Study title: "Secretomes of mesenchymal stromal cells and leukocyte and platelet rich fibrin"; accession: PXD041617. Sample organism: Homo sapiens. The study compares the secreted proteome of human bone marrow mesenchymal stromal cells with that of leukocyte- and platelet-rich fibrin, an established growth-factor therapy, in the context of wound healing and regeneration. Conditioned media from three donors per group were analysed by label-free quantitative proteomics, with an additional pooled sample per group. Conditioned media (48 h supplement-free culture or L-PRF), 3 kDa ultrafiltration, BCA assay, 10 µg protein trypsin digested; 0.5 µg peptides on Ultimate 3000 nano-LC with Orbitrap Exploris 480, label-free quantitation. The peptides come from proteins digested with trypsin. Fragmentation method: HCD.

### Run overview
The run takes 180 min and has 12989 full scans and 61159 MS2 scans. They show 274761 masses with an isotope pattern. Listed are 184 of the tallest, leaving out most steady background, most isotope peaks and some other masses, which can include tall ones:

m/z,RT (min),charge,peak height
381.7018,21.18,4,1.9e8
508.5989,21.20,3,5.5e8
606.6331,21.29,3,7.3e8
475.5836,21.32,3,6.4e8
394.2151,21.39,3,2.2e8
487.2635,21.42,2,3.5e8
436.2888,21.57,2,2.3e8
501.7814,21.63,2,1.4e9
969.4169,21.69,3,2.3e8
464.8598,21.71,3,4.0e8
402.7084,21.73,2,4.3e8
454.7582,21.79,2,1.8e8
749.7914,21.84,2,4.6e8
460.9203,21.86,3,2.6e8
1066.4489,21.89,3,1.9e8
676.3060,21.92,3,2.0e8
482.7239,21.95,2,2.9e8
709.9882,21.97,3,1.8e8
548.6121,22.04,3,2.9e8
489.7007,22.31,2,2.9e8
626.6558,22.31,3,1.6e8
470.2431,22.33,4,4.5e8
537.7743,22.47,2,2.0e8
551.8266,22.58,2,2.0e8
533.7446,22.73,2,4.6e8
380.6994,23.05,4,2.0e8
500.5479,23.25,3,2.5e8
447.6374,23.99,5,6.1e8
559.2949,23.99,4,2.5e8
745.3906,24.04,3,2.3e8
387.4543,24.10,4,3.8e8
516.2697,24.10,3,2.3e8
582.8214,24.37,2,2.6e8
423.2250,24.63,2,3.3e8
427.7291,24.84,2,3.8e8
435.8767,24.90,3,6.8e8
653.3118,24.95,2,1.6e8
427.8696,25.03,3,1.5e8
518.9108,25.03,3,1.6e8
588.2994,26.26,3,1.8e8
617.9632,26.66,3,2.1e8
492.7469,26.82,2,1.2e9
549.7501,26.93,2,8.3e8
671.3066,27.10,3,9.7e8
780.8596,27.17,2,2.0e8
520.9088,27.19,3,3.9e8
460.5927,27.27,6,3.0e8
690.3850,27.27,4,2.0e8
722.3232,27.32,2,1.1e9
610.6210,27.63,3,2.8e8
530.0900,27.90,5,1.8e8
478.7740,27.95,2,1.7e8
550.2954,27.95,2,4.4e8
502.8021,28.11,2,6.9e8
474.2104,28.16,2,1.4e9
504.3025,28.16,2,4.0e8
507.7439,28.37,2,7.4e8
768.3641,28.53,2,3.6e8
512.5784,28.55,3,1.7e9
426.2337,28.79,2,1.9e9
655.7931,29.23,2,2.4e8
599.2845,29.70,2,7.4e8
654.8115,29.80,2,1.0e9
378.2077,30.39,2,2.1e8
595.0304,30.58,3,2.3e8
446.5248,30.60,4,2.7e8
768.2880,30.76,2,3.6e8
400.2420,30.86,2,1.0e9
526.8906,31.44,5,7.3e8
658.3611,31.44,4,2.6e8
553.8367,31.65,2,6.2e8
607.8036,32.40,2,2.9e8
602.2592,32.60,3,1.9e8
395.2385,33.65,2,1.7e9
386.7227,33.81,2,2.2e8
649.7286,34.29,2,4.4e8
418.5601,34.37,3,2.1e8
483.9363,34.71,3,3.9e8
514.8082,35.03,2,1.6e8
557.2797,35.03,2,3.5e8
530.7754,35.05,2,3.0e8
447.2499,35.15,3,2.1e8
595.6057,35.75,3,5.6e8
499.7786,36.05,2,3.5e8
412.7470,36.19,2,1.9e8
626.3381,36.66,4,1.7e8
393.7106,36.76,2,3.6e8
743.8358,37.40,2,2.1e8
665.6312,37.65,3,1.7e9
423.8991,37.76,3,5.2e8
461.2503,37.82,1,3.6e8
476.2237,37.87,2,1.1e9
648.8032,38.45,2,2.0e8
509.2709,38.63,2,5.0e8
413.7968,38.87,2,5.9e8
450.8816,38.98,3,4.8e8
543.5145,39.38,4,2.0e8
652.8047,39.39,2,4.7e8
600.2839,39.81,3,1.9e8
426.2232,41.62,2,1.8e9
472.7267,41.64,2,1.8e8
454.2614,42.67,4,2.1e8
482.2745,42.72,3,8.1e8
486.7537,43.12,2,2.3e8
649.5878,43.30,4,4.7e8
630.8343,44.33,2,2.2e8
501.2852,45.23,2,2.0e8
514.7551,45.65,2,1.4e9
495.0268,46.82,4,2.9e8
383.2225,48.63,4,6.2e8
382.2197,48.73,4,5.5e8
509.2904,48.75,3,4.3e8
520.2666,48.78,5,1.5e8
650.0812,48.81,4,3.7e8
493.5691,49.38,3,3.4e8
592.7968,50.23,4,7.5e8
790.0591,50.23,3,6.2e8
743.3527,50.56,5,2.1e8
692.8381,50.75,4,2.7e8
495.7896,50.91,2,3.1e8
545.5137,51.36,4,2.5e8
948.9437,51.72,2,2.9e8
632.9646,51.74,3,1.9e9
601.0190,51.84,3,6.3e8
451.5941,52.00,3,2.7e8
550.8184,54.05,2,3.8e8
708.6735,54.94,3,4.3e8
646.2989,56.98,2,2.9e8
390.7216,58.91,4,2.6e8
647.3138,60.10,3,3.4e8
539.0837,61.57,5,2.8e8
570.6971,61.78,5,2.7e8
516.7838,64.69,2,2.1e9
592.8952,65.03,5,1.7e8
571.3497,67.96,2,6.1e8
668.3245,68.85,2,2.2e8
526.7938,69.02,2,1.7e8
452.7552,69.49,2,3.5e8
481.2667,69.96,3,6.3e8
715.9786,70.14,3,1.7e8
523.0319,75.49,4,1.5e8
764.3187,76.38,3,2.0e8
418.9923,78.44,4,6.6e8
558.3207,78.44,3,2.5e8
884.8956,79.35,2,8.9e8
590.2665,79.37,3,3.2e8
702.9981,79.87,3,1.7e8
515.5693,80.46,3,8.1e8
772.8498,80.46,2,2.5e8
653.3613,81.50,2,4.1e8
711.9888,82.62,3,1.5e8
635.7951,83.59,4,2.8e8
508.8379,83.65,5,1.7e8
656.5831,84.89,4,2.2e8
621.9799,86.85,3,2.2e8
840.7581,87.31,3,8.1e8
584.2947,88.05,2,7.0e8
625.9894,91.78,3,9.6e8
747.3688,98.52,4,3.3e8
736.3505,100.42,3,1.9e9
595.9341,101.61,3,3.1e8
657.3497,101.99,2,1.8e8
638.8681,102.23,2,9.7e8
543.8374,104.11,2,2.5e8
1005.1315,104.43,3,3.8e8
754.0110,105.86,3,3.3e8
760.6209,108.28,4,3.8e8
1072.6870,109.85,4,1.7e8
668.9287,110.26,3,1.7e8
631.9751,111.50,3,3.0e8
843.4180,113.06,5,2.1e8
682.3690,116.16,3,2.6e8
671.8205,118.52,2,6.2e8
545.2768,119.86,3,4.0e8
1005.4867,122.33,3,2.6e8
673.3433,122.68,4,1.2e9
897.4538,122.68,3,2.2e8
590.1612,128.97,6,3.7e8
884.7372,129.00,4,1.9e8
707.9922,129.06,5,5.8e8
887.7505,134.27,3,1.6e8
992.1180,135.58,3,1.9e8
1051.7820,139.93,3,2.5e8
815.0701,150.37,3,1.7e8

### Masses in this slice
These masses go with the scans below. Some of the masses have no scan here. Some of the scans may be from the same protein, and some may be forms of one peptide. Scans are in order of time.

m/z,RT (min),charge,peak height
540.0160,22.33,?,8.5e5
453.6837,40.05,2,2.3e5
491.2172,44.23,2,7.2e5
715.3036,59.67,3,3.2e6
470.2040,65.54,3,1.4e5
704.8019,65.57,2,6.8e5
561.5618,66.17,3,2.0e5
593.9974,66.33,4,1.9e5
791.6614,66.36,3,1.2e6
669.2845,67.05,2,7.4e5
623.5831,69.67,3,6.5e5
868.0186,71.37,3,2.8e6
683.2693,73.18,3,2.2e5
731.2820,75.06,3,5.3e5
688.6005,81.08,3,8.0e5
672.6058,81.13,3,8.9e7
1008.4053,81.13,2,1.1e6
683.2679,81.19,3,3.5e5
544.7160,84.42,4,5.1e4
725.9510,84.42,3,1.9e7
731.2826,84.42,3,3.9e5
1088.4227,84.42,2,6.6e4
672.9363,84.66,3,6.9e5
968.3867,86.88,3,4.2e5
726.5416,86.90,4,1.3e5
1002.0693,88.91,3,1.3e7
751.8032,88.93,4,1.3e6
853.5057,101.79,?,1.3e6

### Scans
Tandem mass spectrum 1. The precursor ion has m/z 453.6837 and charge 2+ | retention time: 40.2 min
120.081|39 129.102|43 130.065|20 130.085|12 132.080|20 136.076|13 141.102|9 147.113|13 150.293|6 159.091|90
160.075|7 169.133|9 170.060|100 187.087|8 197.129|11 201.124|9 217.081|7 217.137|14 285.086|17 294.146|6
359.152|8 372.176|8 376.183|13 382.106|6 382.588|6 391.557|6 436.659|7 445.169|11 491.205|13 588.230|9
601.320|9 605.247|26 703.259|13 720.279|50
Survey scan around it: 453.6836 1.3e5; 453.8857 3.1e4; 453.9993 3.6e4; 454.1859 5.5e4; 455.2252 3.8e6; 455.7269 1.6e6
Interpreted peaks: 147.113 is y1 +K, 376.183 is y3 +ND, 491.205 is y4 +D, 605.247 is y5 +N, 720.279 is y6 +D, 129.102 is y1-H2O, 130.085 is y1-NH3, 359.152 is y3-NH3, 588.230 is y5-NH3, 703.259 is y6-NH3, 445.169 is precursor-NH3++, 159.091 is imm(W)
Sequence: WDNDNDK, very strong, 99%

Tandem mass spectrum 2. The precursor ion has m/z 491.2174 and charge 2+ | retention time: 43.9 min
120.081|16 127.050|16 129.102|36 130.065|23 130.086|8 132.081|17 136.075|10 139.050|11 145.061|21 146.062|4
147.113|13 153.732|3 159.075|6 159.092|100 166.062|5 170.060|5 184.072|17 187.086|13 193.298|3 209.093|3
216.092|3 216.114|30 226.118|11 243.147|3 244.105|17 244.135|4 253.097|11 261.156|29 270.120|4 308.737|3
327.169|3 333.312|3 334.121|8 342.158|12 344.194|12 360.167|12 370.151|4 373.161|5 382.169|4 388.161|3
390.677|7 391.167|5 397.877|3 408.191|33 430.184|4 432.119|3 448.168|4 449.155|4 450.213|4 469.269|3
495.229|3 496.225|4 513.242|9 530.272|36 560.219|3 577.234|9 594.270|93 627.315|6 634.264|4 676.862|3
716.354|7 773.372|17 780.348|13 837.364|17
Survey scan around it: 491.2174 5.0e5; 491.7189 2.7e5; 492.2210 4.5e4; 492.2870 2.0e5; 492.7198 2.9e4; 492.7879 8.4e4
Interpreted peaks: 147.113 is y1 +K, 261.156 is y2 +N, 408.191 is y3 +M(ox), 594.270 is y4 +W, 780.348 is y5 +W, 390.677 is y5++, 837.364 is y6 +G, 145.061 is b2 +GS, 388.161 is b4 +GW, 129.102 is y1-H2O, 130.086 is y1-NH3, 243.147 is y2-H2O, 344.194 is y3-CH4SO, 391.167 is y3-NH3, 530.272 is y4-CH4SO, 716.354 is y5-CH4SO, 382.169 is y5-NH3++, 773.372 is y6-CH4SO, 127.050 is b2-H2O, 184.072 is b3-H2O, 370.151 is b4-H2O, 360.167 is a4, 216.114 is internal GW-CO, 244.105 is internal GW, 334.121 is internal WM(ox), 430.184 is internal GWW, 448.168 is internal WM(ox)N, 159.092 is imm(W), 146.062 is b2 13C
Sequence: GSGWWM(ox)NK, very strong, 99%

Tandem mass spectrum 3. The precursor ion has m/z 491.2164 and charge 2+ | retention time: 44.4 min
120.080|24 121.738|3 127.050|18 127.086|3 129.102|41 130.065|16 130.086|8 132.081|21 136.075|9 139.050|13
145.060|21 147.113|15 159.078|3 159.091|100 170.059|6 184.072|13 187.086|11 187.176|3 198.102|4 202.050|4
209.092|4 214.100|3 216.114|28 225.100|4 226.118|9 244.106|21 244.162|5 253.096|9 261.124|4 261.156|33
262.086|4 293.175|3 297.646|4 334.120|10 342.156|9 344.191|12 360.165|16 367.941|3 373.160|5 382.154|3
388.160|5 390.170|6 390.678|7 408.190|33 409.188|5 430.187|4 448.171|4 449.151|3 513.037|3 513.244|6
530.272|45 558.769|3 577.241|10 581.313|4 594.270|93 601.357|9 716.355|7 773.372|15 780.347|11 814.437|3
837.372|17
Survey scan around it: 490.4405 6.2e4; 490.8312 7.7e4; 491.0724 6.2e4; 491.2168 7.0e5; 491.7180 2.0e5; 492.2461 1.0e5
Same precursor as scan 2. Shared peaks include scan 2's b4, y1, y2, y3, y4, y5, y5++ and y6.
Interpreted peaks: 147.113 is y1 +K, 261.156 is y2 +N, 408.190 is y3 +M(ox), 594.270 is y4 +W, 780.347 is y5 +W, 390.678 is y5++, 837.372 is y6 +G, 145.060 is b2 +GS, 388.160 is b4 +GW, 129.102 is y1-H2O, 130.086 is y1-NH3, 344.191 is y3-CH4SO, 530.272 is y4-CH4SO, 577.241 is y4-NH3, 716.355 is y5-CH4SO, 773.372 is y6-CH4SO, 127.050 is b2-H2O, 184.072 is b3-H2O, 360.165 is a4, 216.114 is internal GW-CO, 244.106 is internal GW, 262.086 is internal M(ox)N, 334.120 is internal WM(ox), 430.187 is internal GWW, 159.091 is imm(W)
Sequence: GSGWWM(ox)NK, very strong, 99%

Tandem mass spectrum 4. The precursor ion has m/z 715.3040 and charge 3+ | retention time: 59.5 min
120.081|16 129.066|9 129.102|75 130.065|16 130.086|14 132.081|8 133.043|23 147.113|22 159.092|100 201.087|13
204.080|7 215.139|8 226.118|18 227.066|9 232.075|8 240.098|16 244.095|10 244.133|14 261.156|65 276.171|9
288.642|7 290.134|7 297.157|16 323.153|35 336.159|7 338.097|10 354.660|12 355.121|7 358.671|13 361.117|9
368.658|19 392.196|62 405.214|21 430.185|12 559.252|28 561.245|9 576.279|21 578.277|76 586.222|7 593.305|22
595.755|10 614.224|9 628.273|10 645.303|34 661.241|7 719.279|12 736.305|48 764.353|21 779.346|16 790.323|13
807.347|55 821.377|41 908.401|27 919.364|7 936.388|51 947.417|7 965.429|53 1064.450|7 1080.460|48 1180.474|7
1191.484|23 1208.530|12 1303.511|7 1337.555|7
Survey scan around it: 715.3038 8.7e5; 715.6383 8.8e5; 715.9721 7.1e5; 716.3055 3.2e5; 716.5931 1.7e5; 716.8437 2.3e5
Interpreted peaks: 147.113 is y1 +K, 261.156 is y2 +N, 392.196 is y3 +M, 578.277 is y4 +W, 764.353 is y5 +W, 821.377 is y6 +G, 908.401 is y7 +S, 965.429 is y8 +G, 1080.460 is y9 +D, 1337.555 is y11 +EQ, 276.171 is b2 +KF, 405.214 is b3 +E, 576.279 is b5 +GN, 288.642 is b5++, 736.305 is b6 +C(cam), 368.658 is b6++, 807.347 is b7 +A, 936.388 is b8 +E, 1064.450 is b9 +Q, 129.102 is y1-H2O, 130.086 is y1-NH3, 244.133 is y2-NH3, 561.245 is y4-NH3, 947.417 is y8-H2O, 1191.484 is y10-NH3, 595.755 is y10-H2O++, 559.252 is b5-NH3, 719.279 is b6-NH3, 790.323 is b7-NH3, 919.364 is b8-NH3, 779.346 is a7, 201.087 is internal AE, 204.080 is internal C(cam)A-CO, 232.075 is internal C(cam)A, 244.095 is internal QD, 361.117 is internal C(cam)AE, 430.185 is internal GWW, 120.081 is imm(F), 133.043 is imm(C(cam)), 159.092 is imm(W)
Sequence: KFEGNC(cam)AEQDGSGWWMNK, very strong, 99%

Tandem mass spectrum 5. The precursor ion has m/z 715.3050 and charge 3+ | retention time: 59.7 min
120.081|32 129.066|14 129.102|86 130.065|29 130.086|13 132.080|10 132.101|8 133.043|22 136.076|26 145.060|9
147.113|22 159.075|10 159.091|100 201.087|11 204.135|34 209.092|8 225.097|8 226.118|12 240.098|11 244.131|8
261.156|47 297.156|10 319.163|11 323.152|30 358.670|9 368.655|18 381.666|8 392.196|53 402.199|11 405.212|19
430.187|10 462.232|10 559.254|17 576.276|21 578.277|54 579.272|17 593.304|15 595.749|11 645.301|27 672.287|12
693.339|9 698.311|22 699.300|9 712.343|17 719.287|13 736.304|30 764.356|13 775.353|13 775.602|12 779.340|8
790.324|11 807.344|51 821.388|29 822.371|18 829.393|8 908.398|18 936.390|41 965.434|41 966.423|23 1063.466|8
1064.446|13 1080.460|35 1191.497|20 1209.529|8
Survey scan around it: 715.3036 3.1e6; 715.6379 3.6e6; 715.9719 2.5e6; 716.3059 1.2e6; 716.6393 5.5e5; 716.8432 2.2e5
Same precursor as scan 4 and at about the same time. The peaks in common include scan 4's y2, y3, y4, y5, y6, y7, y8 and y9.
Interpreted peaks: 147.113 is y1 +K, 261.156 is y2 +N, 392.196 is y3 +M, 578.277 is y4 +W, 764.356 is y5 +W, 821.388 is y6 +G, 908.398 is y7 +S, 965.434 is y8 +G, 1080.460 is y9 +D, 405.212 is b3 +KFE, 462.232 is b4 +G, 576.276 is b5 +N, 736.304 is b6 +C(cam), 368.655 is b6++, 807.344 is b7 +A, 936.390 is b8 +E, 1064.446 is b9 +Q, 129.102 is y1-H2O, 130.086 is y1-NH3, 244.131 is y2-NH3, 1191.497 is y10-NH3, 595.749 is y10-H2O++, 559.254 is b5-NH3, 719.287 is b6-NH3, 790.324 is b7-NH3, 145.060 is internal GS, 201.087 is internal AE, 430.187 is internal GWW, 120.081 is imm(F), 133.043 is imm(C(cam)), 159.091 is imm(W)
Sequence: KFEGNC(cam)AEQDGSGWWMNK, very strong, 99%

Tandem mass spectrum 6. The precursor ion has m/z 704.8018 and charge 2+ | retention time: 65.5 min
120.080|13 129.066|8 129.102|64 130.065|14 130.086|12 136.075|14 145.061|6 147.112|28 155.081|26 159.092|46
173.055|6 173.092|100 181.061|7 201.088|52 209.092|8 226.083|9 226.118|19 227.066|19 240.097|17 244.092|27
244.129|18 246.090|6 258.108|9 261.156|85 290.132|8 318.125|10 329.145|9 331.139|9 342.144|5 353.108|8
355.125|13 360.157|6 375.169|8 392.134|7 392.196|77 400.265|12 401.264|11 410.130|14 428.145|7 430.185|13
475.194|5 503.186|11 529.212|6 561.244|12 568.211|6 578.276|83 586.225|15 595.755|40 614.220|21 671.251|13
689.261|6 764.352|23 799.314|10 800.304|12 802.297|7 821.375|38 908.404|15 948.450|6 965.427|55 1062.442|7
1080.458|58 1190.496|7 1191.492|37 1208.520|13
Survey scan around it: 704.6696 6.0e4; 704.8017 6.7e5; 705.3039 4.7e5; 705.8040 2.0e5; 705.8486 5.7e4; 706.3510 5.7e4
Against scan 4, this peptide measures about 735.30 Da lighter. Recurring here: that scan's y2, y3, y4, y5, y6, y7, y8 and y9. Shifted by that mass: scan 4's b8 to 201.088 (b2 here), b9 to 329.145 (b3 here).
Interpreted peaks: 147.112 is y1 +K, 261.156 is y2 +N, 392.196 is y3 +M, 578.276 is y4 +W, 764.352 is y5 +W, 821.375 is y6 +G, 908.404 is y7 +S, 965.427 is y8 +G, 1080.458 is y9 +D, 1208.520 is y10 +Q, 201.088 is b2 +AE, 329.145 is b3 +Q, 129.102 is y1-H2O, 130.086 is y1-NH3, 244.129 is y2-NH3, 375.169 is y3-NH3, 561.244 is y4-NH3, 1062.442 is y9-H2O, 1190.496 is y10-H2O, 1191.492 is y10-NH3, 595.755 is y10-H2O++, 173.092 is a2, 145.061 is internal GS, 173.055 is internal DG, 240.097 is internal EQ-H2O, 244.092 is internal QD, 246.090 is internal MN, 258.108 is internal EQ, 290.132 is internal WM-CO, 318.125 is internal WM, 331.139 is internal SGW, 430.185 is internal GWW, 159.092 is imm(W)
Sequence: AEQDGSGWWMNK, very strong, 99%

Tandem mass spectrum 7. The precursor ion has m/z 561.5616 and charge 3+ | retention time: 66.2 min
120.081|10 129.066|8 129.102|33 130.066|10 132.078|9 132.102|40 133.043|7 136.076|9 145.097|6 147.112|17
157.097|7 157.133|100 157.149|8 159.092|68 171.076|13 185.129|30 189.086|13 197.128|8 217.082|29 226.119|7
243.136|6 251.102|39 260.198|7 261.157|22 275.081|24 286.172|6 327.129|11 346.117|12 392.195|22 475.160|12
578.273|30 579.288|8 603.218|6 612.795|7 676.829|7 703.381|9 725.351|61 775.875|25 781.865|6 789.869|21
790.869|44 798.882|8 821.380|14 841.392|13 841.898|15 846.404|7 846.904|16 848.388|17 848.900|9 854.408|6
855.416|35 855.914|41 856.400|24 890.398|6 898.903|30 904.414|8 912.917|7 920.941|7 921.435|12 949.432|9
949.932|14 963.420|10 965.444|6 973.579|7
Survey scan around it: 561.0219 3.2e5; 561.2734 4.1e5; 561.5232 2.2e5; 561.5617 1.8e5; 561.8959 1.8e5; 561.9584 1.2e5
Relative to scan 6, this peptide measures about 274.07 Da heavier. Recurring here: scan 6's y1, y2, y3, y4, y6 and y8. Moved by the same mass: that scan's b2 to 475.160 (b4 here), b3 to 603.218 (b5 here).
Interpreted peaks: 147.112 is y1 +K, 261.157 is y2 +N, 392.195 is y3 +M, 578.273 is y4 +W, 821.380 is y6 +GW, 965.444 is y8 +GS, 275.081 is b2 +NC(cam), 346.117 is b3 +A, 475.160 is b4 +E, 603.218 is b5 +Q, 129.102 is y1-H2O, 890.398 is y7-H2O, 133.043 is imm(C(cam)), 159.092 is imm(W)
Sequence: NC(cam)AEQDGSGWWMNK, very strong, 99%

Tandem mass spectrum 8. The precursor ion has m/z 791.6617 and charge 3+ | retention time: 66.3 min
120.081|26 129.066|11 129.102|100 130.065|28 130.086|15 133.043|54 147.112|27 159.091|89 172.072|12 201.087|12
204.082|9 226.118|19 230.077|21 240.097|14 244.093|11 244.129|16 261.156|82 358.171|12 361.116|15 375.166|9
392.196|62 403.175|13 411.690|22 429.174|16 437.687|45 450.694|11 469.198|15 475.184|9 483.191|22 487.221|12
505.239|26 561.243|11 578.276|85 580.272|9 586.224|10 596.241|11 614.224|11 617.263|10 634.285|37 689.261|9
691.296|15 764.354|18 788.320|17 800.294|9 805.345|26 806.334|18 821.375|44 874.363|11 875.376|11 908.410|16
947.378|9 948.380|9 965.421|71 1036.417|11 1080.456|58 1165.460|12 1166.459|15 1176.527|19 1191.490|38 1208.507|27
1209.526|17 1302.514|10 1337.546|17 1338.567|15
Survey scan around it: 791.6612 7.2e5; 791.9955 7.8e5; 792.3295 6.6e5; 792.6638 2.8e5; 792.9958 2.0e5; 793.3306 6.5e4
Against scan 5, this peptide measures about 229.07 Da heavier. Shared peaks include that scan's y2, y3, y4, y5, y6, y7, y8 and y9. Shifted by that mass, divided by the ion's charge: that scan's b3 to 634.285 (b5 here), b4 to 691.296 (b6 here), b5 to 805.345 (b7 here), b6++ to 483.191 (b8++ here), b7 to 1036.417 (b9 here).
Interpreted peaks: 147.112 is y1 +K, 261.156 is y2 +N, 392.196 is y3 +M, 578.276 is y4 +W, 764.354 is y5 +W, 821.375 is y6 +G, 908.410 is y7 +S, 965.421 is y8 +G, 1080.456 is y9 +D, 1208.507 is y10 +Q, 1337.546 is y11 +E, 230.077 is b2 +ND, 358.171 is b3 +K, 505.239 is b4 +F, 634.285 is b5 +E, 691.296 is b6 +G, 805.345 is b7 +N, 403.175 is b7++, 483.191 is b8++ +C(cam), 1036.417 is b9 +A, 1165.460 is b10 +E, 129.102 is y1-H2O, 130.086 is y1-NH3, 244.129 is y2-NH3, 375.166 is y3-NH3, 561.243 is y4-NH3, 1191.490 is y10-NH3, 596.241 is y10-NH3++, 487.221 is b4-H2O, 617.263 is b5-NH3, 788.320 is b7-NH3, 947.378 is b8-H2O, 172.072 is internal GN, 201.087 is internal AE, 244.093 is internal QD, 361.116 is internal C(cam)AE, 120.081 is imm(F), 133.043 is imm(C(cam)), 159.091 is imm(W), 948.380 is b8-H2O 13C, 1166.459 is b10 13C
Sequence: NDKFEGNC(cam)AEQDGSGWWMNK, very strong, 99%

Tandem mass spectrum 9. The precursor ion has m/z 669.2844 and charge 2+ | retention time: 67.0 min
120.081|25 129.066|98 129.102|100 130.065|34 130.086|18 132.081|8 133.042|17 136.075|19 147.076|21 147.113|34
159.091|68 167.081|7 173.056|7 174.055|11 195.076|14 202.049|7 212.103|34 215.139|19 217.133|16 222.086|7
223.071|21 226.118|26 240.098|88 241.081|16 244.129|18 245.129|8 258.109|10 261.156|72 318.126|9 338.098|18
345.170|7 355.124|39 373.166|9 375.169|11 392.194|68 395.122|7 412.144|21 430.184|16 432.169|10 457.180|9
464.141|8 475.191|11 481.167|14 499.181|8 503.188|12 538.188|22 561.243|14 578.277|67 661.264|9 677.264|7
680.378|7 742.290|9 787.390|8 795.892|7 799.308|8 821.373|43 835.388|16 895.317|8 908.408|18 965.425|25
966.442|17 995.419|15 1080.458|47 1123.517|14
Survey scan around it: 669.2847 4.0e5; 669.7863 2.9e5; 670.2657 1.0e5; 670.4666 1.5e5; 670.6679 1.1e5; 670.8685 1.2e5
Compared with scan 6, this peptide measures about 71.03 Da lighter. Shared peaks include scan 6's y1, y2, y3, y4, y6, y7, y8 and y9. Moved by the same mass: that scan's b3 to 258.109 (b2 here).
Interpreted peaks: 147.113 is y1 +K, 261.156 is y2 +N, 392.194 is y3 +M, 578.277 is y4 +W, 821.373 is y6 +GW, 908.408 is y7 +S, 965.425 is y8 +G, 1080.458 is y9 +D, 258.109 is b2 +EQ, 129.102 is y1-H2O, 130.086 is y1-NH3, 244.129 is y2-NH3, 375.169 is y3-NH3, 561.243 is y4-NH3, 240.098 is b2-H2O, 241.081 is b2-NH3, 355.124 is b3-H2O, 412.144 is b4-H2O, 499.181 is b5-H2O, 742.290 is b7-H2O, 173.056 is internal DG, 318.126 is internal WM, 345.170 is internal WW-CO, 373.166 is internal WW, 430.184 is internal GWW, 432.169 is internal WMN, 159.091 is imm(W)
Sequence: EQDGSGWWMNK, very strong, 99%

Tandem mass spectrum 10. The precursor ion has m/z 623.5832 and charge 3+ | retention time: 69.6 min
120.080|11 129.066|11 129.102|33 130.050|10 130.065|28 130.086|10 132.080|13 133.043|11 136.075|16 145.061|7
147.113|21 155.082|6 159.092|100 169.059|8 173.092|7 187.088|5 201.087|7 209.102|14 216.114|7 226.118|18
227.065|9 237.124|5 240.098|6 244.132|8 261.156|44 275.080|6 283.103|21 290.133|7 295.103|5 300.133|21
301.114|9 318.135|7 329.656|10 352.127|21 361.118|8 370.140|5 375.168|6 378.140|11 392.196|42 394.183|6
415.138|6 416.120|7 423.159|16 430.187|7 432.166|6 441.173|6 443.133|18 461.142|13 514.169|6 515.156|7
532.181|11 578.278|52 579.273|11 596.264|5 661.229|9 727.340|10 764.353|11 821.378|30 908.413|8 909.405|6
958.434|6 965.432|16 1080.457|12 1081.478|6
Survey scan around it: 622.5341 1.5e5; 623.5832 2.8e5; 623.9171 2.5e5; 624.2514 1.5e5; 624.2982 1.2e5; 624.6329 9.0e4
Compared with scan 7, the neutral mass is about 186.06 Da heavier. Shared peaks include scan 7's y1, y2, y3, y4, y6 and y8. Shifted by that mass: that scan's b2 to 461.142 (b4 here), b3 to 532.181 (b5 here), b4 to 661.229 (b6 here).
Interpreted peaks: 147.113 is y1 +K, 261.156 is y2 +N, 392.196 is y3 +M, 578.278 is y4 +W, 764.353 is y5 +W, 821.378 is y6 +G, 908.413 is y7 +S, 965.432 is y8 +G, 1080.457 is y9 +D, 301.114 is b3 +EGN, 461.142 is b4 +C(cam), 532.181 is b5 +A, 661.229 is b6 +E, 129.102 is y1-H2O, 130.086 is y1-NH3, 244.132 is y2-NH3, 375.168 is y3-NH3, 169.059 is b2-H2O, 283.103 is b3-H2O, 443.133 is b4-H2O, 514.169 is b5-H2O, 515.156 is b5-NH3, 145.061 is internal GS, 173.092 is internal AE-CO, 201.087 is internal AE, 275.080 is internal NC(cam), 361.118 is internal C(cam)AE, 430.187 is internal GWW, 133.043 is imm(C(cam)), 159.092 is imm(W)
Sequence: EGNC(cam)AEQDGSGWWMNK, very strong, 99%

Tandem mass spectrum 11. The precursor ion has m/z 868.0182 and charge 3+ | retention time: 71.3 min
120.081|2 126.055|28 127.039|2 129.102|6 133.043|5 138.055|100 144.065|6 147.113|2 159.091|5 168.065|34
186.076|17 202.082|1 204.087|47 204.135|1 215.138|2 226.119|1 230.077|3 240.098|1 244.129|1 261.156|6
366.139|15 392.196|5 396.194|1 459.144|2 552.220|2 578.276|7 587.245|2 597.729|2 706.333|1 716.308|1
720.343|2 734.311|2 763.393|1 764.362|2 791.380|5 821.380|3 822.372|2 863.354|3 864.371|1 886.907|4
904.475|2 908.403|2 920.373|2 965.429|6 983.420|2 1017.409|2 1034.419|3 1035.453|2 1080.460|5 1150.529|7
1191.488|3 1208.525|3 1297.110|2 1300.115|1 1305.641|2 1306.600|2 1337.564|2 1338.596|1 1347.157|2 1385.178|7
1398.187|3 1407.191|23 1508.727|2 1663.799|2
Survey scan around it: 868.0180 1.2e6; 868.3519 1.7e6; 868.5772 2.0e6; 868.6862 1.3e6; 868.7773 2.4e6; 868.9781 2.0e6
Compared with scan 8, this peptide measures about 229.07 Da heavier. Recurring here: that scan's y4, y5, y6, y7, y8, y9, y10 and y11. Shifted by that mass: scan 8's b3 to 587.245 (b5 here), b4 to 734.311 (b6 here), b5 to 863.354 (b7 here), b6 to 920.373 (b8 here), b7 to 1034.419 (b9 here).
Interpreted peaks: 147.113 is y1 +K, 261.156 is y2 +N, 392.196 is y3 +M, 578.276 is y4 +W, 764.362 is y5 +W, 821.380 is y6 +G, 908.403 is y7 +S, 965.429 is y8 +G, 1080.460 is y9 +D, 1208.525 is y10 +Q, 1337.564 is y11 +E, 230.077 is b2 +ND, 459.144 is b4 +ND, 587.245 is b5 +K, 734.311 is b6 +F, 863.354 is b7 +E, 920.373 is b8 +G, 1034.419 is b9 +N, 597.729 is b10++ +C(cam), 129.102 is y1-H2O, 244.129 is y2-NH3, 1191.488 is y10-NH3, 716.308 is b6-H2O, 202.082 is a2, 120.081 is imm(F), 133.043 is imm(C(cam)), 159.091 is imm(W)
Sequence: NDNDKFEGNC(cam)AEQDGSGWWMNK, very strong, 99%

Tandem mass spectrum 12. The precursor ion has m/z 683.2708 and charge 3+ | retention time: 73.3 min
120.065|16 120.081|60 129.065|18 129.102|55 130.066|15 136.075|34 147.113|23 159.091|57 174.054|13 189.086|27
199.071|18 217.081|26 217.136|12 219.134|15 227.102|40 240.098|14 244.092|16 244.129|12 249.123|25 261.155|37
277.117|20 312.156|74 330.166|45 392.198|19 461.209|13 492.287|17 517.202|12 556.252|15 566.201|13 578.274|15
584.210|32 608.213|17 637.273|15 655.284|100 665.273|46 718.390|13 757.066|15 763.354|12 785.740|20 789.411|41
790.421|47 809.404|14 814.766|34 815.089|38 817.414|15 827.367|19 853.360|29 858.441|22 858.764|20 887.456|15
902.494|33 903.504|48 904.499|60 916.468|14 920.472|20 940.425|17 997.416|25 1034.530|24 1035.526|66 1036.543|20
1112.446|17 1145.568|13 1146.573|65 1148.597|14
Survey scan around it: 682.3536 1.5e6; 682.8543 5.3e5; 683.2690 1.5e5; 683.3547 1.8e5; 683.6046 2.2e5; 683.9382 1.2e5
Relative to scan 4, the neutral mass is about 96.10 Da lighter. The peaks in common include that scan's y1, y2, y3 and y4.
Interpreted peaks: 147.113 is y1 +K, 261.155 is y2 +N, 392.198 is y3 +M, 578.274 is y4 +W, 853.360 is y6 +GW(diox), 997.416 is y8 +GS, 1112.446 is y9 +D, 277.117 is b2 +FE, 608.213 is b5 +GNC(cam), 129.102 is y1-H2O, 244.129 is y2-NH3, 249.123 is a2, 120.081 is imm(F), 159.091 is imm(W)
Sequence: FEGNC(cam)AEQDGSGW(diox)WMNK, strong, 85%; else anything else, very weak, 15%

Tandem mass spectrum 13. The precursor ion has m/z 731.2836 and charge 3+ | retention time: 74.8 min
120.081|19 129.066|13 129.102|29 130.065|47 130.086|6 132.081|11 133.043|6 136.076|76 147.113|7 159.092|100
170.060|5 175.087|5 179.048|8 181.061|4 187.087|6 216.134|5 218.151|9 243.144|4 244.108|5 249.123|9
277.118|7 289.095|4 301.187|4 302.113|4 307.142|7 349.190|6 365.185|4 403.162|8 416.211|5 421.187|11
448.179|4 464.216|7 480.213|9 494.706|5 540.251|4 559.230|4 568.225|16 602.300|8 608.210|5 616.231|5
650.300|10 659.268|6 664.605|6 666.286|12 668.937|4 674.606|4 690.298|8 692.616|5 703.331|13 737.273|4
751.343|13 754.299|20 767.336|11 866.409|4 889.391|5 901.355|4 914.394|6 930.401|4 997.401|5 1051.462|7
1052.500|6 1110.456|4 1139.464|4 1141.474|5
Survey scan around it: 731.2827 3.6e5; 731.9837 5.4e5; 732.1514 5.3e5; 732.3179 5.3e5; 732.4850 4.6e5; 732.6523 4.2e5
Relative to scan 12, the neutral mass is about 144.04 Da heavier. Shared peaks include scan 12's b2 and b5. Moved by the same mass: that scan's y6 to 997.401 (y7 here).
Interpreted peaks: 179.048 is y1 +C(cam), 307.142 is y2 +K, 421.187 is y3 +N, 568.225 is y4 +M(ox), 754.299 is y5 +W, 997.401 is y7 +GW, 277.118 is b2 +FE, 448.179 is b4 +GN, 608.210 is b5 +C(cam), 690.298 is y5-CH4SO, 737.273 is y5-NH3, 249.123 is a2, 120.081 is imm(F), 133.043 is imm(C(cam)), 159.092 is imm(W)
Sequence: FEGNC(cam)AEQDGSGWWM(ox)NKC(cam), very strong, 99%

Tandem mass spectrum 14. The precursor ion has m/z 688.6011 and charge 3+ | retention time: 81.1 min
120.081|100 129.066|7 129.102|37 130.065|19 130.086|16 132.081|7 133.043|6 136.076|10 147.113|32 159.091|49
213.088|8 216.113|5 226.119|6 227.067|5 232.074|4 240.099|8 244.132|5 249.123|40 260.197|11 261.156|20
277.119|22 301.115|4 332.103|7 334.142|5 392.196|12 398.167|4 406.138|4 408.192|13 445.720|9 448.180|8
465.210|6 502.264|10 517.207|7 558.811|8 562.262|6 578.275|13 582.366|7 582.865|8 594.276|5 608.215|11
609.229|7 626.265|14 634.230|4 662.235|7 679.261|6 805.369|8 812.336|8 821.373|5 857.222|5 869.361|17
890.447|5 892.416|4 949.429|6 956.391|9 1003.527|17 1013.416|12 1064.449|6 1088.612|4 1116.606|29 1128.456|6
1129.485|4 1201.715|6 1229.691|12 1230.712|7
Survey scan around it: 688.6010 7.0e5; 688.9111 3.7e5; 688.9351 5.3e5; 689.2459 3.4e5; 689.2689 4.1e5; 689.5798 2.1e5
Compared with scan 12, this peptide measures about 15.99 Da heavier. Shared peaks include that scan's b2, b5, y1 and y2. Moved by the same mass: that scan's y3 to 408.192, y6 to 869.361, y8 to 1013.416, y9 to 1128.456.
Interpreted peaks: 147.113 is y1 +K, 261.156 is y2 +N, 408.192 is y3 +M(ox), 626.265 is y4 +W(diox), 812.336 is y5 +W, 869.361 is y6 +G, 956.391 is y7 +S, 1013.416 is y8 +G, 1128.456 is y9 +D, 277.119 is b2 +FE, 334.142 is b3 +G, 448.180 is b4 +N, 608.215 is b5 +C(cam), 679.261 is b6 +A, 129.102 is y1-H2O, 130.086 is y1-NH3, 244.132 is y2-NH3, 562.262 is y4-CH4SO, 609.229 is y4-NH3, 398.167 is y5-NH3++, 805.369 is y6-CH4SO, 1064.449 is y9-CH4SO, 662.235 is b6-NH3, 249.123 is a2, 232.074 is internal C(cam)A, 301.115 is internal EGN, 332.103 is internal GNC(cam), 120.081 is imm(F), 133.043 is imm(C(cam)), 159.091 is imm(W)
Sequence: FEGNC(cam)AEQDGSGWW(diox)M(ox)NK, moderate, 75%; else FEGNC(cam)AEQDGSGW(diox)WM(ox)NK, very weak, 15%

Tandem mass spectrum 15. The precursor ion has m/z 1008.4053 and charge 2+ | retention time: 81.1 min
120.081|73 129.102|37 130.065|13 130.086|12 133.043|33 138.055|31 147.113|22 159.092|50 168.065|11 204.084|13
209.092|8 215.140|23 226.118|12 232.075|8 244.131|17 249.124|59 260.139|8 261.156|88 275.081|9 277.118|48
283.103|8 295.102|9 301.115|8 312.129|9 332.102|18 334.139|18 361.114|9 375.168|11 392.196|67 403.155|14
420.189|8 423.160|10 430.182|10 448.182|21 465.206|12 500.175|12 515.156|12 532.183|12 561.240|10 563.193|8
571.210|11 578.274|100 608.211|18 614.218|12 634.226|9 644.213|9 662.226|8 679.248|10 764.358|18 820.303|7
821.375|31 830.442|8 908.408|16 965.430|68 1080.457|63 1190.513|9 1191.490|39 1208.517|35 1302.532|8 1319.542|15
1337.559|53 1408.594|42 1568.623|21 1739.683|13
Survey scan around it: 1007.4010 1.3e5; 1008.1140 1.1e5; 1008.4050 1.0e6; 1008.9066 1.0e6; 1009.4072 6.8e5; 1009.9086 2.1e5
Compared with scan 12, the neutral mass is about 31.99 Da lighter. The peaks in common include that scan's b2, b5, y1, y2, y3 and y4. Moved by the same mass: that scan's y6 to 821.375, y8 to 965.430, y9 to 1080.457.
Interpreted peaks: 147.113 is y1 +K, 261.156 is y2 +N, 392.196 is y3 +M, 578.274 is y4 +W, 764.358 is y5 +W, 821.375 is y6 +G, 908.408 is y7 +S, 965.430 is y8 +G, 1080.457 is y9 +D, 1208.517 is y10 +Q, 1337.559 is y11 +E, 1408.594 is y12 +A, 1568.623 is y13 +C(cam), 1739.683 is y15 +GN, 277.118 is b2 +FE, 334.139 is b3 +G, 448.182 is b4 +N, 608.211 is b5 +C(cam), 679.248 is b6 +A, 129.102 is y1-H2O, 130.086 is y1-NH3, 244.131 is y2-NH3, 375.168 is y3-NH3, 1190.513 is y10-H2O, 1191.490 is y10-NH3, 1319.542 is y11-H2O, 662.226 is b6-NH3, 249.124 is a2, 420.189 is a4, 232.075 is internal C(cam)A, 275.081 is internal NC(cam), 283.103 is internal EGN-H2O, 301.115 is internal EGN, 332.102 is internal GNC(cam), 361.114 is internal C(cam)AE, 120.081 is imm(F), 133.043 is imm(C(cam)), 159.092 is imm(W)
Sequence: FEGNC(cam)AEQDGSGWWMNK, very strong, 99%

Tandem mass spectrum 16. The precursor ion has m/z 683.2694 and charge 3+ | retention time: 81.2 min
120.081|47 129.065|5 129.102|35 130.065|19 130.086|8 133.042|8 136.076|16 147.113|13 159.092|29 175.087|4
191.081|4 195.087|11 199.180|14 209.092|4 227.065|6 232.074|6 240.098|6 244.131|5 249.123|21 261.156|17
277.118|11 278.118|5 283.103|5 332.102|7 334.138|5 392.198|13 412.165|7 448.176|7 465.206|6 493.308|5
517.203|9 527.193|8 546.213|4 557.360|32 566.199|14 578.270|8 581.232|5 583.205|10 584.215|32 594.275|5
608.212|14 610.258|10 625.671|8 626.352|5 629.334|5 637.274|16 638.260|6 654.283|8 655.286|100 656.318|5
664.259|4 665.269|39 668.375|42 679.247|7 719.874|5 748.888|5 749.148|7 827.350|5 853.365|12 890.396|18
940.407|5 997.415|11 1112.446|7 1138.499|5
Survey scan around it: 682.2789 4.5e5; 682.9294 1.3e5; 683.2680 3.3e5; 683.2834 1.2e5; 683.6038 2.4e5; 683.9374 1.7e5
Same precursor as scan 12, but 8 min later. Shared peaks include scan 12's b5, y1, y2, y3, y4, y6, y8 and y9.
Interpreted peaks: 147.113 is y1 +K, 261.156 is y2 +N, 392.198 is y3 +M, 578.270 is y4 +W, 853.365 is y6 +GW(diox), 940.407 is y7 +S, 997.415 is y8 +G, 1112.446 is y9 +D, 277.118 is b2 +FE, 334.138 is b3 +G, 448.176 is b4 +N, 608.212 is b5 +C(cam), 679.247 is b6 +A, 129.102 is y1-H2O, 130.086 is y1-NH3, 244.131 is y2-NH3, 249.123 is a2, 332.102 is internal GNC(cam), 120.081 is imm(F), 133.042 is imm(C(cam)), 159.092 is imm(W)
Sequence: FEGNC(cam)AEQDGSGW(diox)WMNK, weak, 50%; else FEGNC(cam)AEQDGSGWW(diox)MNK, very weak, 35%

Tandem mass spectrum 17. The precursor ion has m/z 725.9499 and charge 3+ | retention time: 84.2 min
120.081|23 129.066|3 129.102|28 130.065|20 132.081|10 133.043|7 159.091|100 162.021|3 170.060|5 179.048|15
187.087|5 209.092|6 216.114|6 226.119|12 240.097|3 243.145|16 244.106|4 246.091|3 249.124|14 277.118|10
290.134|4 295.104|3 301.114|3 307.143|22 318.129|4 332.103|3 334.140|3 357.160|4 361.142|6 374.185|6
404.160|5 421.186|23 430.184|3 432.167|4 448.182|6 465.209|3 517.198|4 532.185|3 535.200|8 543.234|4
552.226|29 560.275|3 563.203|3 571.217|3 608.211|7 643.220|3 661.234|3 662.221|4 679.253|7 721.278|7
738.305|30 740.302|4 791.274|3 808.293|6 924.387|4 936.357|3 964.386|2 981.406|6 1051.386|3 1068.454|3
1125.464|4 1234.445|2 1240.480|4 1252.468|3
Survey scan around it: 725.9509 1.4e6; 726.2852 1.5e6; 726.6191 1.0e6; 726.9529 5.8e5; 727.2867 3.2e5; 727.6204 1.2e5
Compared with scan 13, this peptide measures about 16.00 Da lighter. Shared peaks include scan 13's b2, b4, b5, y1, y2 and y3. Shifted by that mass: that scan's y4 to 552.226, y5 to 738.305, y7 to 981.406.
Interpreted peaks: 179.048 is y1 +C(cam), 307.143 is y2 +K, 421.186 is y3 +N, 552.226 is y4 +M, 738.305 is y5 +W, 924.387 is y6 +W, 981.406 is y7 +G, 1125.464 is y9 +GS, 1240.480 is y10 +D, 277.118 is b2 +FE, 334.140 is b3 +G, 448.182 is b4 +N, 608.211 is b5 +C(cam), 679.253 is b6 +A, 808.293 is b7 +E, 936.357 is b8 +Q, 1051.386 is b9 +D, 1252.468 is b12 +GSG, 404.160 is y3-NH3, 535.200 is y4-NH3, 721.278 is y5-NH3, 361.142 is y5-NH3++, 964.386 is y7-NH3, 740.302 is y12-H2O++, 661.234 is b6-H2O, 662.221 is b6-NH3, 791.274 is b7-NH3, 1234.445 is b12-H2O, 249.124 is a2, 216.114 is internal GW-CO, 243.145 is internal NK, 244.106 is internal GW, 246.091 is internal MN, 290.134 is internal WM-CO, 301.114 is internal EGN, 318.129 is internal WM, 332.103 is internal GNC(cam), 374.185 is internal MNK, 430.184 is internal GWW, 432.167 is internal WMN, 120.081 is imm(F), 133.043 is imm(C(cam)), 159.091 is imm(W)
Sequence: FEGNC(cam)AEQDGSGWWMNKC(cam), very strong, 99%

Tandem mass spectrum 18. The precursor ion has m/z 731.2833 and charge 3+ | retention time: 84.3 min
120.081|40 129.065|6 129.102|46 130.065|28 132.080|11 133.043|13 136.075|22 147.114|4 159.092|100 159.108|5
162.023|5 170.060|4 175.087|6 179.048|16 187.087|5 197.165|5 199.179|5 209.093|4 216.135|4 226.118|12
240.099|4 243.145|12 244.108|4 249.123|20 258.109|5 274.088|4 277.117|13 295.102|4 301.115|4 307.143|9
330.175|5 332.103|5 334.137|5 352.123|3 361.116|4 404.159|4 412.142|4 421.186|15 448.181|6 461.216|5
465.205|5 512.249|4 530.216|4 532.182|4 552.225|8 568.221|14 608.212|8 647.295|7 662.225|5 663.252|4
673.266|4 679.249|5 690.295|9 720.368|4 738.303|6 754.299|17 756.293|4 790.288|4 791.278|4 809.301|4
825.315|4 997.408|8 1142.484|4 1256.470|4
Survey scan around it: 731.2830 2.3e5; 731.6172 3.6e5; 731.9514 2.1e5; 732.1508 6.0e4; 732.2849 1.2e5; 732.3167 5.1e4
Same precursor as scan 13, but 10 min later. Shared peaks include that scan's b4, b5, y1, y2, y3, y4, y5 and y7.
Interpreted peaks: 179.048 is y1 +C(cam), 307.143 is y2 +K, 421.186 is y3 +N, 568.221 is y4 +M(ox), 754.299 is y5 +W, 997.408 is y7 +GW, 1256.470 is y10 +DGS, 277.117 is b2 +FE, 334.137 is b3 +G, 448.181 is b4 +N, 608.212 is b5 +C(cam), 679.249 is b6 +A, 404.159 is y3-NH3, 662.225 is b6-NH3, 790.288 is b7-H2O, 249.123 is a2, 240.099 is internal EQ-H2O, 243.145 is internal NK, 244.108 is internal GW, 258.109 is internal EQ, 301.115 is internal EGN, 332.103 is internal GNC(cam), 361.116 is internal C(cam)AE, 120.081 is imm(F), 133.043 is imm(C(cam)), 159.092 is imm(W)
Sequence: FEGNC(cam)AEQDGSGWWM(ox)NKC(cam), moderate, 80%; else FEGNC(cam)AEQDGSGWW(ox)MNKC(cam), very weak, 10%

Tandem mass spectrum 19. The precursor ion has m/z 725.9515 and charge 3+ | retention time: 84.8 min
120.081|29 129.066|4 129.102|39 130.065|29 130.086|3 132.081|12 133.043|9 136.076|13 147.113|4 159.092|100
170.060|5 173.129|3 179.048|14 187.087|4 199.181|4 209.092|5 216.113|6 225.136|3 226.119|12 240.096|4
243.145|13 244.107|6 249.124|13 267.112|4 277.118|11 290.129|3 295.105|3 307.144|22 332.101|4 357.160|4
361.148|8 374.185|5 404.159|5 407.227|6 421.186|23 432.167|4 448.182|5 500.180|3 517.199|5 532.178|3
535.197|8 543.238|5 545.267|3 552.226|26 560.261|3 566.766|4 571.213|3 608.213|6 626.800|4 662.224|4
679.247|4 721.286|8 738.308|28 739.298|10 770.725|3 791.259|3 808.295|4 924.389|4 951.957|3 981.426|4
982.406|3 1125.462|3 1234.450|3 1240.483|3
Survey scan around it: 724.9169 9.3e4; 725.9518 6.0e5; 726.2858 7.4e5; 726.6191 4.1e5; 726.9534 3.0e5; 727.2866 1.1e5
The same precursor as scan 17. The peaks in common include that scan's y1, y2, y3, y4, y5, y6, y9 and y10.
Interpreted peaks: 179.048 is y1 +C(cam), 307.144 is y2 +K, 421.186 is y3 +N, 552.226 is y4 +M, 738.308 is y5 +W, 924.389 is y6 +W, 1125.462 is y9 +GSG, 1240.483 is y10 +D, 277.118 is b2 +FE, 448.182 is b4 +GN, 608.213 is b5 +C(cam), 679.247 is b6 +A, 808.295 is b7 +E, 404.159 is y3-NH3, 535.197 is y4-NH3, 721.286 is y5-NH3, 361.148 is y5-NH3++, 662.224 is b6-NH3, 791.259 is b7-NH3, 1234.450 is b12-H2O, 249.124 is a2, 216.113 is internal GW-CO, 243.145 is internal NK, 244.107 is internal GW, 332.101 is internal GNC(cam), 374.185 is internal MNK, 432.167 is internal WMN, 560.261 is internal WMNK, 120.081 is imm(F), 133.043 is imm(C(cam)), 159.092 is imm(W)
Sequence: FEGNC(cam)AEQDGSGWWMNKC(cam), very strong, 99%

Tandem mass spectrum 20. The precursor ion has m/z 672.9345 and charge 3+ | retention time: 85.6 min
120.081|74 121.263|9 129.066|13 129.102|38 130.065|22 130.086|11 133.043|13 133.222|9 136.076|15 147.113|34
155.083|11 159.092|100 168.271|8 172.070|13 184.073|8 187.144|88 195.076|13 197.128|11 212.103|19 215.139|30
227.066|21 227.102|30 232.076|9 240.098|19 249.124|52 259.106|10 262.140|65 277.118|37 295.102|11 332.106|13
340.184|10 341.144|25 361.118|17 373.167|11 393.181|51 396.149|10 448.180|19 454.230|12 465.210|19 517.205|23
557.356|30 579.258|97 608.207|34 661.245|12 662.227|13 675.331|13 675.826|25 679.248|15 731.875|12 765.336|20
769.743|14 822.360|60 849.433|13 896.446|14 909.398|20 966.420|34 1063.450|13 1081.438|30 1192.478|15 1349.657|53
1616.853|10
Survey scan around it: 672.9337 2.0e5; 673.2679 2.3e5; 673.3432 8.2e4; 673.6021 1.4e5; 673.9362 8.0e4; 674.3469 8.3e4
Compared with scan 15, the neutral mass is about 0.99 Da heavier. The peaks in common include that scan's b2, b4, b5, b6 and y1. Shifted by that mass: scan 15's y2 to 262.140, y3 to 393.181, y4 to 579.258, y5 to 765.336, y6 to 822.360.
Interpreted peaks: 147.113 is y1 +K, 262.140 is y2 +N(deam), 393.181 is y3 +M, 579.258 is y4 +W, 765.336 is y5 +W, 822.360 is y6 +G, 909.398 is y7 +S, 966.420 is y8 +G, 1081.438 is y9 +D, 277.118 is b2 +FE, 448.180 is b4 +GN, 608.207 is b5 +C(cam), 679.248 is b6 +A, 129.102 is y1-H2O, 130.086 is y1-NH3, 1192.478 is y10-NH3, 259.106 is b2-H2O, 661.245 is b6-H2O, 662.227 is b6-NH3, 249.124 is a2, 172.070 is internal GN, 232.076 is internal C(cam)A, 361.118 is internal C(cam)AE, 373.167 is internal WW, 120.081 is imm(F), 133.043 is imm(C(cam)), 159.092 is imm(W)
Sequence: FEGNC(cam)AEQDGSGWWMN(deam)K, very strong, 99%

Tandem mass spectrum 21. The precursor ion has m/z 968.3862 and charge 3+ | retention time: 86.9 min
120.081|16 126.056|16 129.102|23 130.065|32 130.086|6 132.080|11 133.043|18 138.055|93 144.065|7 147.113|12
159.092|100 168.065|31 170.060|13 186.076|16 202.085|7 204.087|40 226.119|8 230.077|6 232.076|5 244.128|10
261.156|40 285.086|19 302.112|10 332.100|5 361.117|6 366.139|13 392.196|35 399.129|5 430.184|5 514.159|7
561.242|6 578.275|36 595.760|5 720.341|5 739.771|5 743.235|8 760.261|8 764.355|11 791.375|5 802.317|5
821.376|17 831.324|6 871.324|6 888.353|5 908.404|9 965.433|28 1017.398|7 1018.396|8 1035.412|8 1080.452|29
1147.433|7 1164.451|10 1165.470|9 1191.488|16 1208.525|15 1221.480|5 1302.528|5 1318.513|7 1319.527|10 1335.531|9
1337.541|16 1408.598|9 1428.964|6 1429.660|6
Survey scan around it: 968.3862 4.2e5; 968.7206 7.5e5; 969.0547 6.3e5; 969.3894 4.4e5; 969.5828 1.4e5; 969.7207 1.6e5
Compared with scan 11, this peptide measures about 301.10 Da heavier. Shared peaks include scan 11's y4, y5, y6, y7, y8, y9, y10 and y11. Shifted by that mass: that scan's b4 to 760.261 (b6 here), b5 to 888.353 (b7 here), b6 to 1035.412 (b8 here), b7 to 1164.451 (b9 here), b8 to 1221.480 (b10 here).
Interpreted peaks: 147.113 is y1 +K, 261.156 is y2 +N, 392.196 is y3 +M, 578.275 is y4 +W, 764.355 is y5 +W, 821.376 is y6 +G, 908.404 is y7 +S, 965.433 is y8 +G, 1080.452 is y9 +D, 1208.525 is y10 +Q, 1337.541 is y11 +E, 1408.598 is y12 +A, 302.112 is b2 +WD, 760.261 is b6, 888.353 is b7 +K, 1035.412 is b8 +F, 1164.451 is b9 +E, 1221.480 is b10 +G, 1335.531 is b11 +N, 129.102 is y1-H2O, 130.086 is y1-NH3, 244.128 is y2-NH3, 561.242 is y4-NH3, 1191.488 is y10-NH3, 595.760 is y10-H2O++, 1319.527 is y11-H2O, 399.129 is b3-NH3, 514.159 is b4-NH3, 743.235 is b6-NH3, 871.324 is b7-NH3, 1017.398 is b8-H2O, 1018.396 is b8-NH3, 1147.433 is b9-NH3, 1318.513 is b11-NH3, 739.771 is b12-NH3++, 230.077 is internal DN, 232.076 is internal C(cam)A, 332.100 is internal GNC(cam), 361.117 is internal C(cam)AE, 120.081 is imm(F), 133.043 is imm(C(cam)), 159.092 is imm(W)
Sequence: WDNDNDKFEGNC(cam)AEQDGSGWWMNK, very strong, 99%

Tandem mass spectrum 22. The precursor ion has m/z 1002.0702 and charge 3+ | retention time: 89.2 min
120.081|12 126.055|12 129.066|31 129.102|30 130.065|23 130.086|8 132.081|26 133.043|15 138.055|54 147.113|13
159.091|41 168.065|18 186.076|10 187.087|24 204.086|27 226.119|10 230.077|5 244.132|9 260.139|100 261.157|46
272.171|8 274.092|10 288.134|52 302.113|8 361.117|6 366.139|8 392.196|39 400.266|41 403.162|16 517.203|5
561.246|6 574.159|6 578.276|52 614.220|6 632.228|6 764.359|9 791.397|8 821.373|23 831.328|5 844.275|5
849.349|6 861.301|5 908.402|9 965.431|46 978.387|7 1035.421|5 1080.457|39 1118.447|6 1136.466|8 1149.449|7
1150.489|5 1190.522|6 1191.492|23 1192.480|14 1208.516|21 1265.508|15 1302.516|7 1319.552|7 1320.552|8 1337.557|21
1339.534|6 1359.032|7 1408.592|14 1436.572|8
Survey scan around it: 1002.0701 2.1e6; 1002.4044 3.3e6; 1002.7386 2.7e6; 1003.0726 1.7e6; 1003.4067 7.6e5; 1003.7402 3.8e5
Relative to scan 21, this peptide measures about 101.05 Da heavier. Recurring here: scan 21's y5, y6, y7, y8, y9, y10, y11 and y12. Moved by the same mass: that scan's b2 to 403.162 (b3 here), b6 to 861.301 (b7 here), b8 to 1136.466 (b9 here), b9 to 1265.508 (b10 here), b11 to 1436.572 (b12 here).
Interpreted peaks: 147.113 is y1 +K, 261.157 is y2 +N, 392.196 is y3 +M, 578.276 is y4 +W, 764.359 is y5 +W, 821.373 is y6 +G, 908.402 is y7 +S, 965.431 is y8 +G, 1080.457 is y9 +D, 1208.516 is y10 +Q, 1337.557 is y11 +E, 1408.592 is y12 +A, 1359.032 is y23++, 288.134 is b2 +TW, 403.162 is b3 +D, 517.203 is b4 +N, 632.228 is b5 +D, 861.301 is b7 +ND, 1136.466 is b9 +KF, 1265.508 is b10 +E, 1436.572 is b12 +GN, 129.102 is y1-H2O, 130.086 is y1-NH3, 244.132 is y2-NH3, 561.246 is y4-NH3, 1191.492 is y10-NH3, 1319.552 is y11-H2O, 614.220 is b5-H2O, 844.275 is b7-NH3, 1118.447 is b9-H2O, 260.139 is a2, 230.077 is internal DN, 302.113 is internal WD, 361.117 is internal C(cam)AE, 120.081 is imm(F), 133.043 is imm(C(cam)), 159.091 is imm(W), 1320.552 is y11-H2O 13C
Sequence: TWDNDNDKFEGNC(cam)AEQDGSGWWMNK, very strong, 99%

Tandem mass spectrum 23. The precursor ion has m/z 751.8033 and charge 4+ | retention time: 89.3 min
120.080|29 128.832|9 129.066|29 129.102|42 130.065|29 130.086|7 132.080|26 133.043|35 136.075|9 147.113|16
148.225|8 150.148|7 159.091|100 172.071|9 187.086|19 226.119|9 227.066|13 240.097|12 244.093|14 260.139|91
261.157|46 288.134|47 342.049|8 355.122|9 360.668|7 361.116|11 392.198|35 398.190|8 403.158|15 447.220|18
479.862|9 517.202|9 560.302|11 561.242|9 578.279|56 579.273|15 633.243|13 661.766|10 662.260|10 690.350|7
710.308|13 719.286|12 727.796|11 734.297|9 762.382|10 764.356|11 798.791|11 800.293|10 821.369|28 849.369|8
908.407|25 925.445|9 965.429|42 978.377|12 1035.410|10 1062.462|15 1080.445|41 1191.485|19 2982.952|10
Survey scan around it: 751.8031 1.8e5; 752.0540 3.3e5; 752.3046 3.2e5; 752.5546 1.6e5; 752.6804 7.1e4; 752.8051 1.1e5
The same neutral mass as scan 22, in a different charge state and at about the same time. The peaks in common include scan 22's y2, y3, y4, y5, y6, y7, y8 and y9.
Interpreted peaks: 147.113 is y1 +K, 261.157 is y2 +N, 392.198 is y3 +M, 578.279 is y4 +W, 764.356 is y5 +W, 821.369 is y6 +G, 908.407 is y7 +S, 965.429 is y8 +G, 1080.445 is y9 +D, 288.134 is b2 +TW, 403.158 is b3 +D, 517.202 is b4 +N, 661.766 is b11++, 798.791 is b13++ +NC(cam), 129.102 is y1-H2O, 130.086 is y1-NH3, 561.242 is y4-NH3, 1062.462 is y9-H2O, 1191.485 is y10-NH3, 260.139 is a2, 172.071 is internal GN, 244.093 is internal QD, 361.116 is internal C(cam)AE, 120.080 is imm(F), 133.043 is imm(C(cam)), 159.091 is imm(W)
Sequence: TWDNDNDKFEGNC(cam)AEQDGSGWWMNK, very strong, 99%

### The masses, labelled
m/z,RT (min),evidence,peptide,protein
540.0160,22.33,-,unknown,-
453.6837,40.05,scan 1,WDNDNDK,FGG
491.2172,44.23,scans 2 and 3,GSGWWM(ox)NK,FGG
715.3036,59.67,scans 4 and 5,KFEGNC(cam)AEQDGSGWWMNK,FGG
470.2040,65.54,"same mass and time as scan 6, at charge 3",AEQDGSGWWMNK,FGG
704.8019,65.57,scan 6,AEQDGSGWWMNK,FGG
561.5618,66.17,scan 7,NC(cam)AEQDGSGWWMNK,FGG
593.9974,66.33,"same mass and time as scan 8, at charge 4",NDKFEGNC(cam)AEQDGSGWWMNK,FGG
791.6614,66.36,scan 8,NDKFEGNC(cam)AEQDGSGWWMNK,FGG
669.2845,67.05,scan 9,EQDGSGWWMNK,FGG
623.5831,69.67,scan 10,EGNC(cam)AEQDGSGWWMNK,FGG
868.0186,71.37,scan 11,NDNDKFEGNC(cam)AEQDGSGWWMNK,FGG
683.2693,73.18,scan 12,FEGNC(cam)AEQDGSGW(diox)WMNK,FGG
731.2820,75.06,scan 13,FEGNC(cam)AEQDGSGWWM(ox)NKC(cam),FGG
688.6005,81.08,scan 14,FEGNC(cam)AEQDGSGWW(diox)M(ox)NK (site uncertain),FGG
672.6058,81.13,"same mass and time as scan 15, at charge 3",FEGNC(cam)AEQDGSGWWMNK,FGG
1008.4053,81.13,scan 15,FEGNC(cam)AEQDGSGWWMNK,FGG
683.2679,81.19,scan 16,FEGNC(cam)AEQDGSGW(diox)WMNK (site uncertain),FGG
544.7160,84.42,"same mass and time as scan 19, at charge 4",FEGNC(cam)AEQDGSGWWMNKC(cam),FGG
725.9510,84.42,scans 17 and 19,FEGNC(cam)AEQDGSGWWMNKC(cam),FGG
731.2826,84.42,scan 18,FEGNC(cam)AEQDGSGWWM(ox)NKC(cam) (site uncertain),FGG
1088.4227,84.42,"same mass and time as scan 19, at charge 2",FEGNC(cam)AEQDGSGWWMNKC(cam),FGG
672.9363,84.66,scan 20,FEGNC(cam)AEQDGSGWWMN(deam)K,FGG
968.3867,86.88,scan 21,WDNDNDKFEGNC(cam)AEQDGSGWWMNK,FGG
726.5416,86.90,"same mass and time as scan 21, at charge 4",WDNDNDKFEGNC(cam)AEQDGSGWWMNK,FGG
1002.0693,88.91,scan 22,TWDNDNDKFEGNC(cam)AEQDGSGWWMNK,FGG
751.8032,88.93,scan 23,TWDNDNDKFEGNC(cam)AEQDGSGWWMNK,FGG
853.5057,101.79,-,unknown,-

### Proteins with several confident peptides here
- Scans 1, 2, 3, 4, 5, 6, 7, 8, 9, 10, 11, 12, 13, 14, 15, 16, 17, 18, 19, 20, 21, 22 and 23: 13 peptides of Fibrinogen gamma chain (FGG, P02679). These scans cover residues 340-365 of its 453 residues.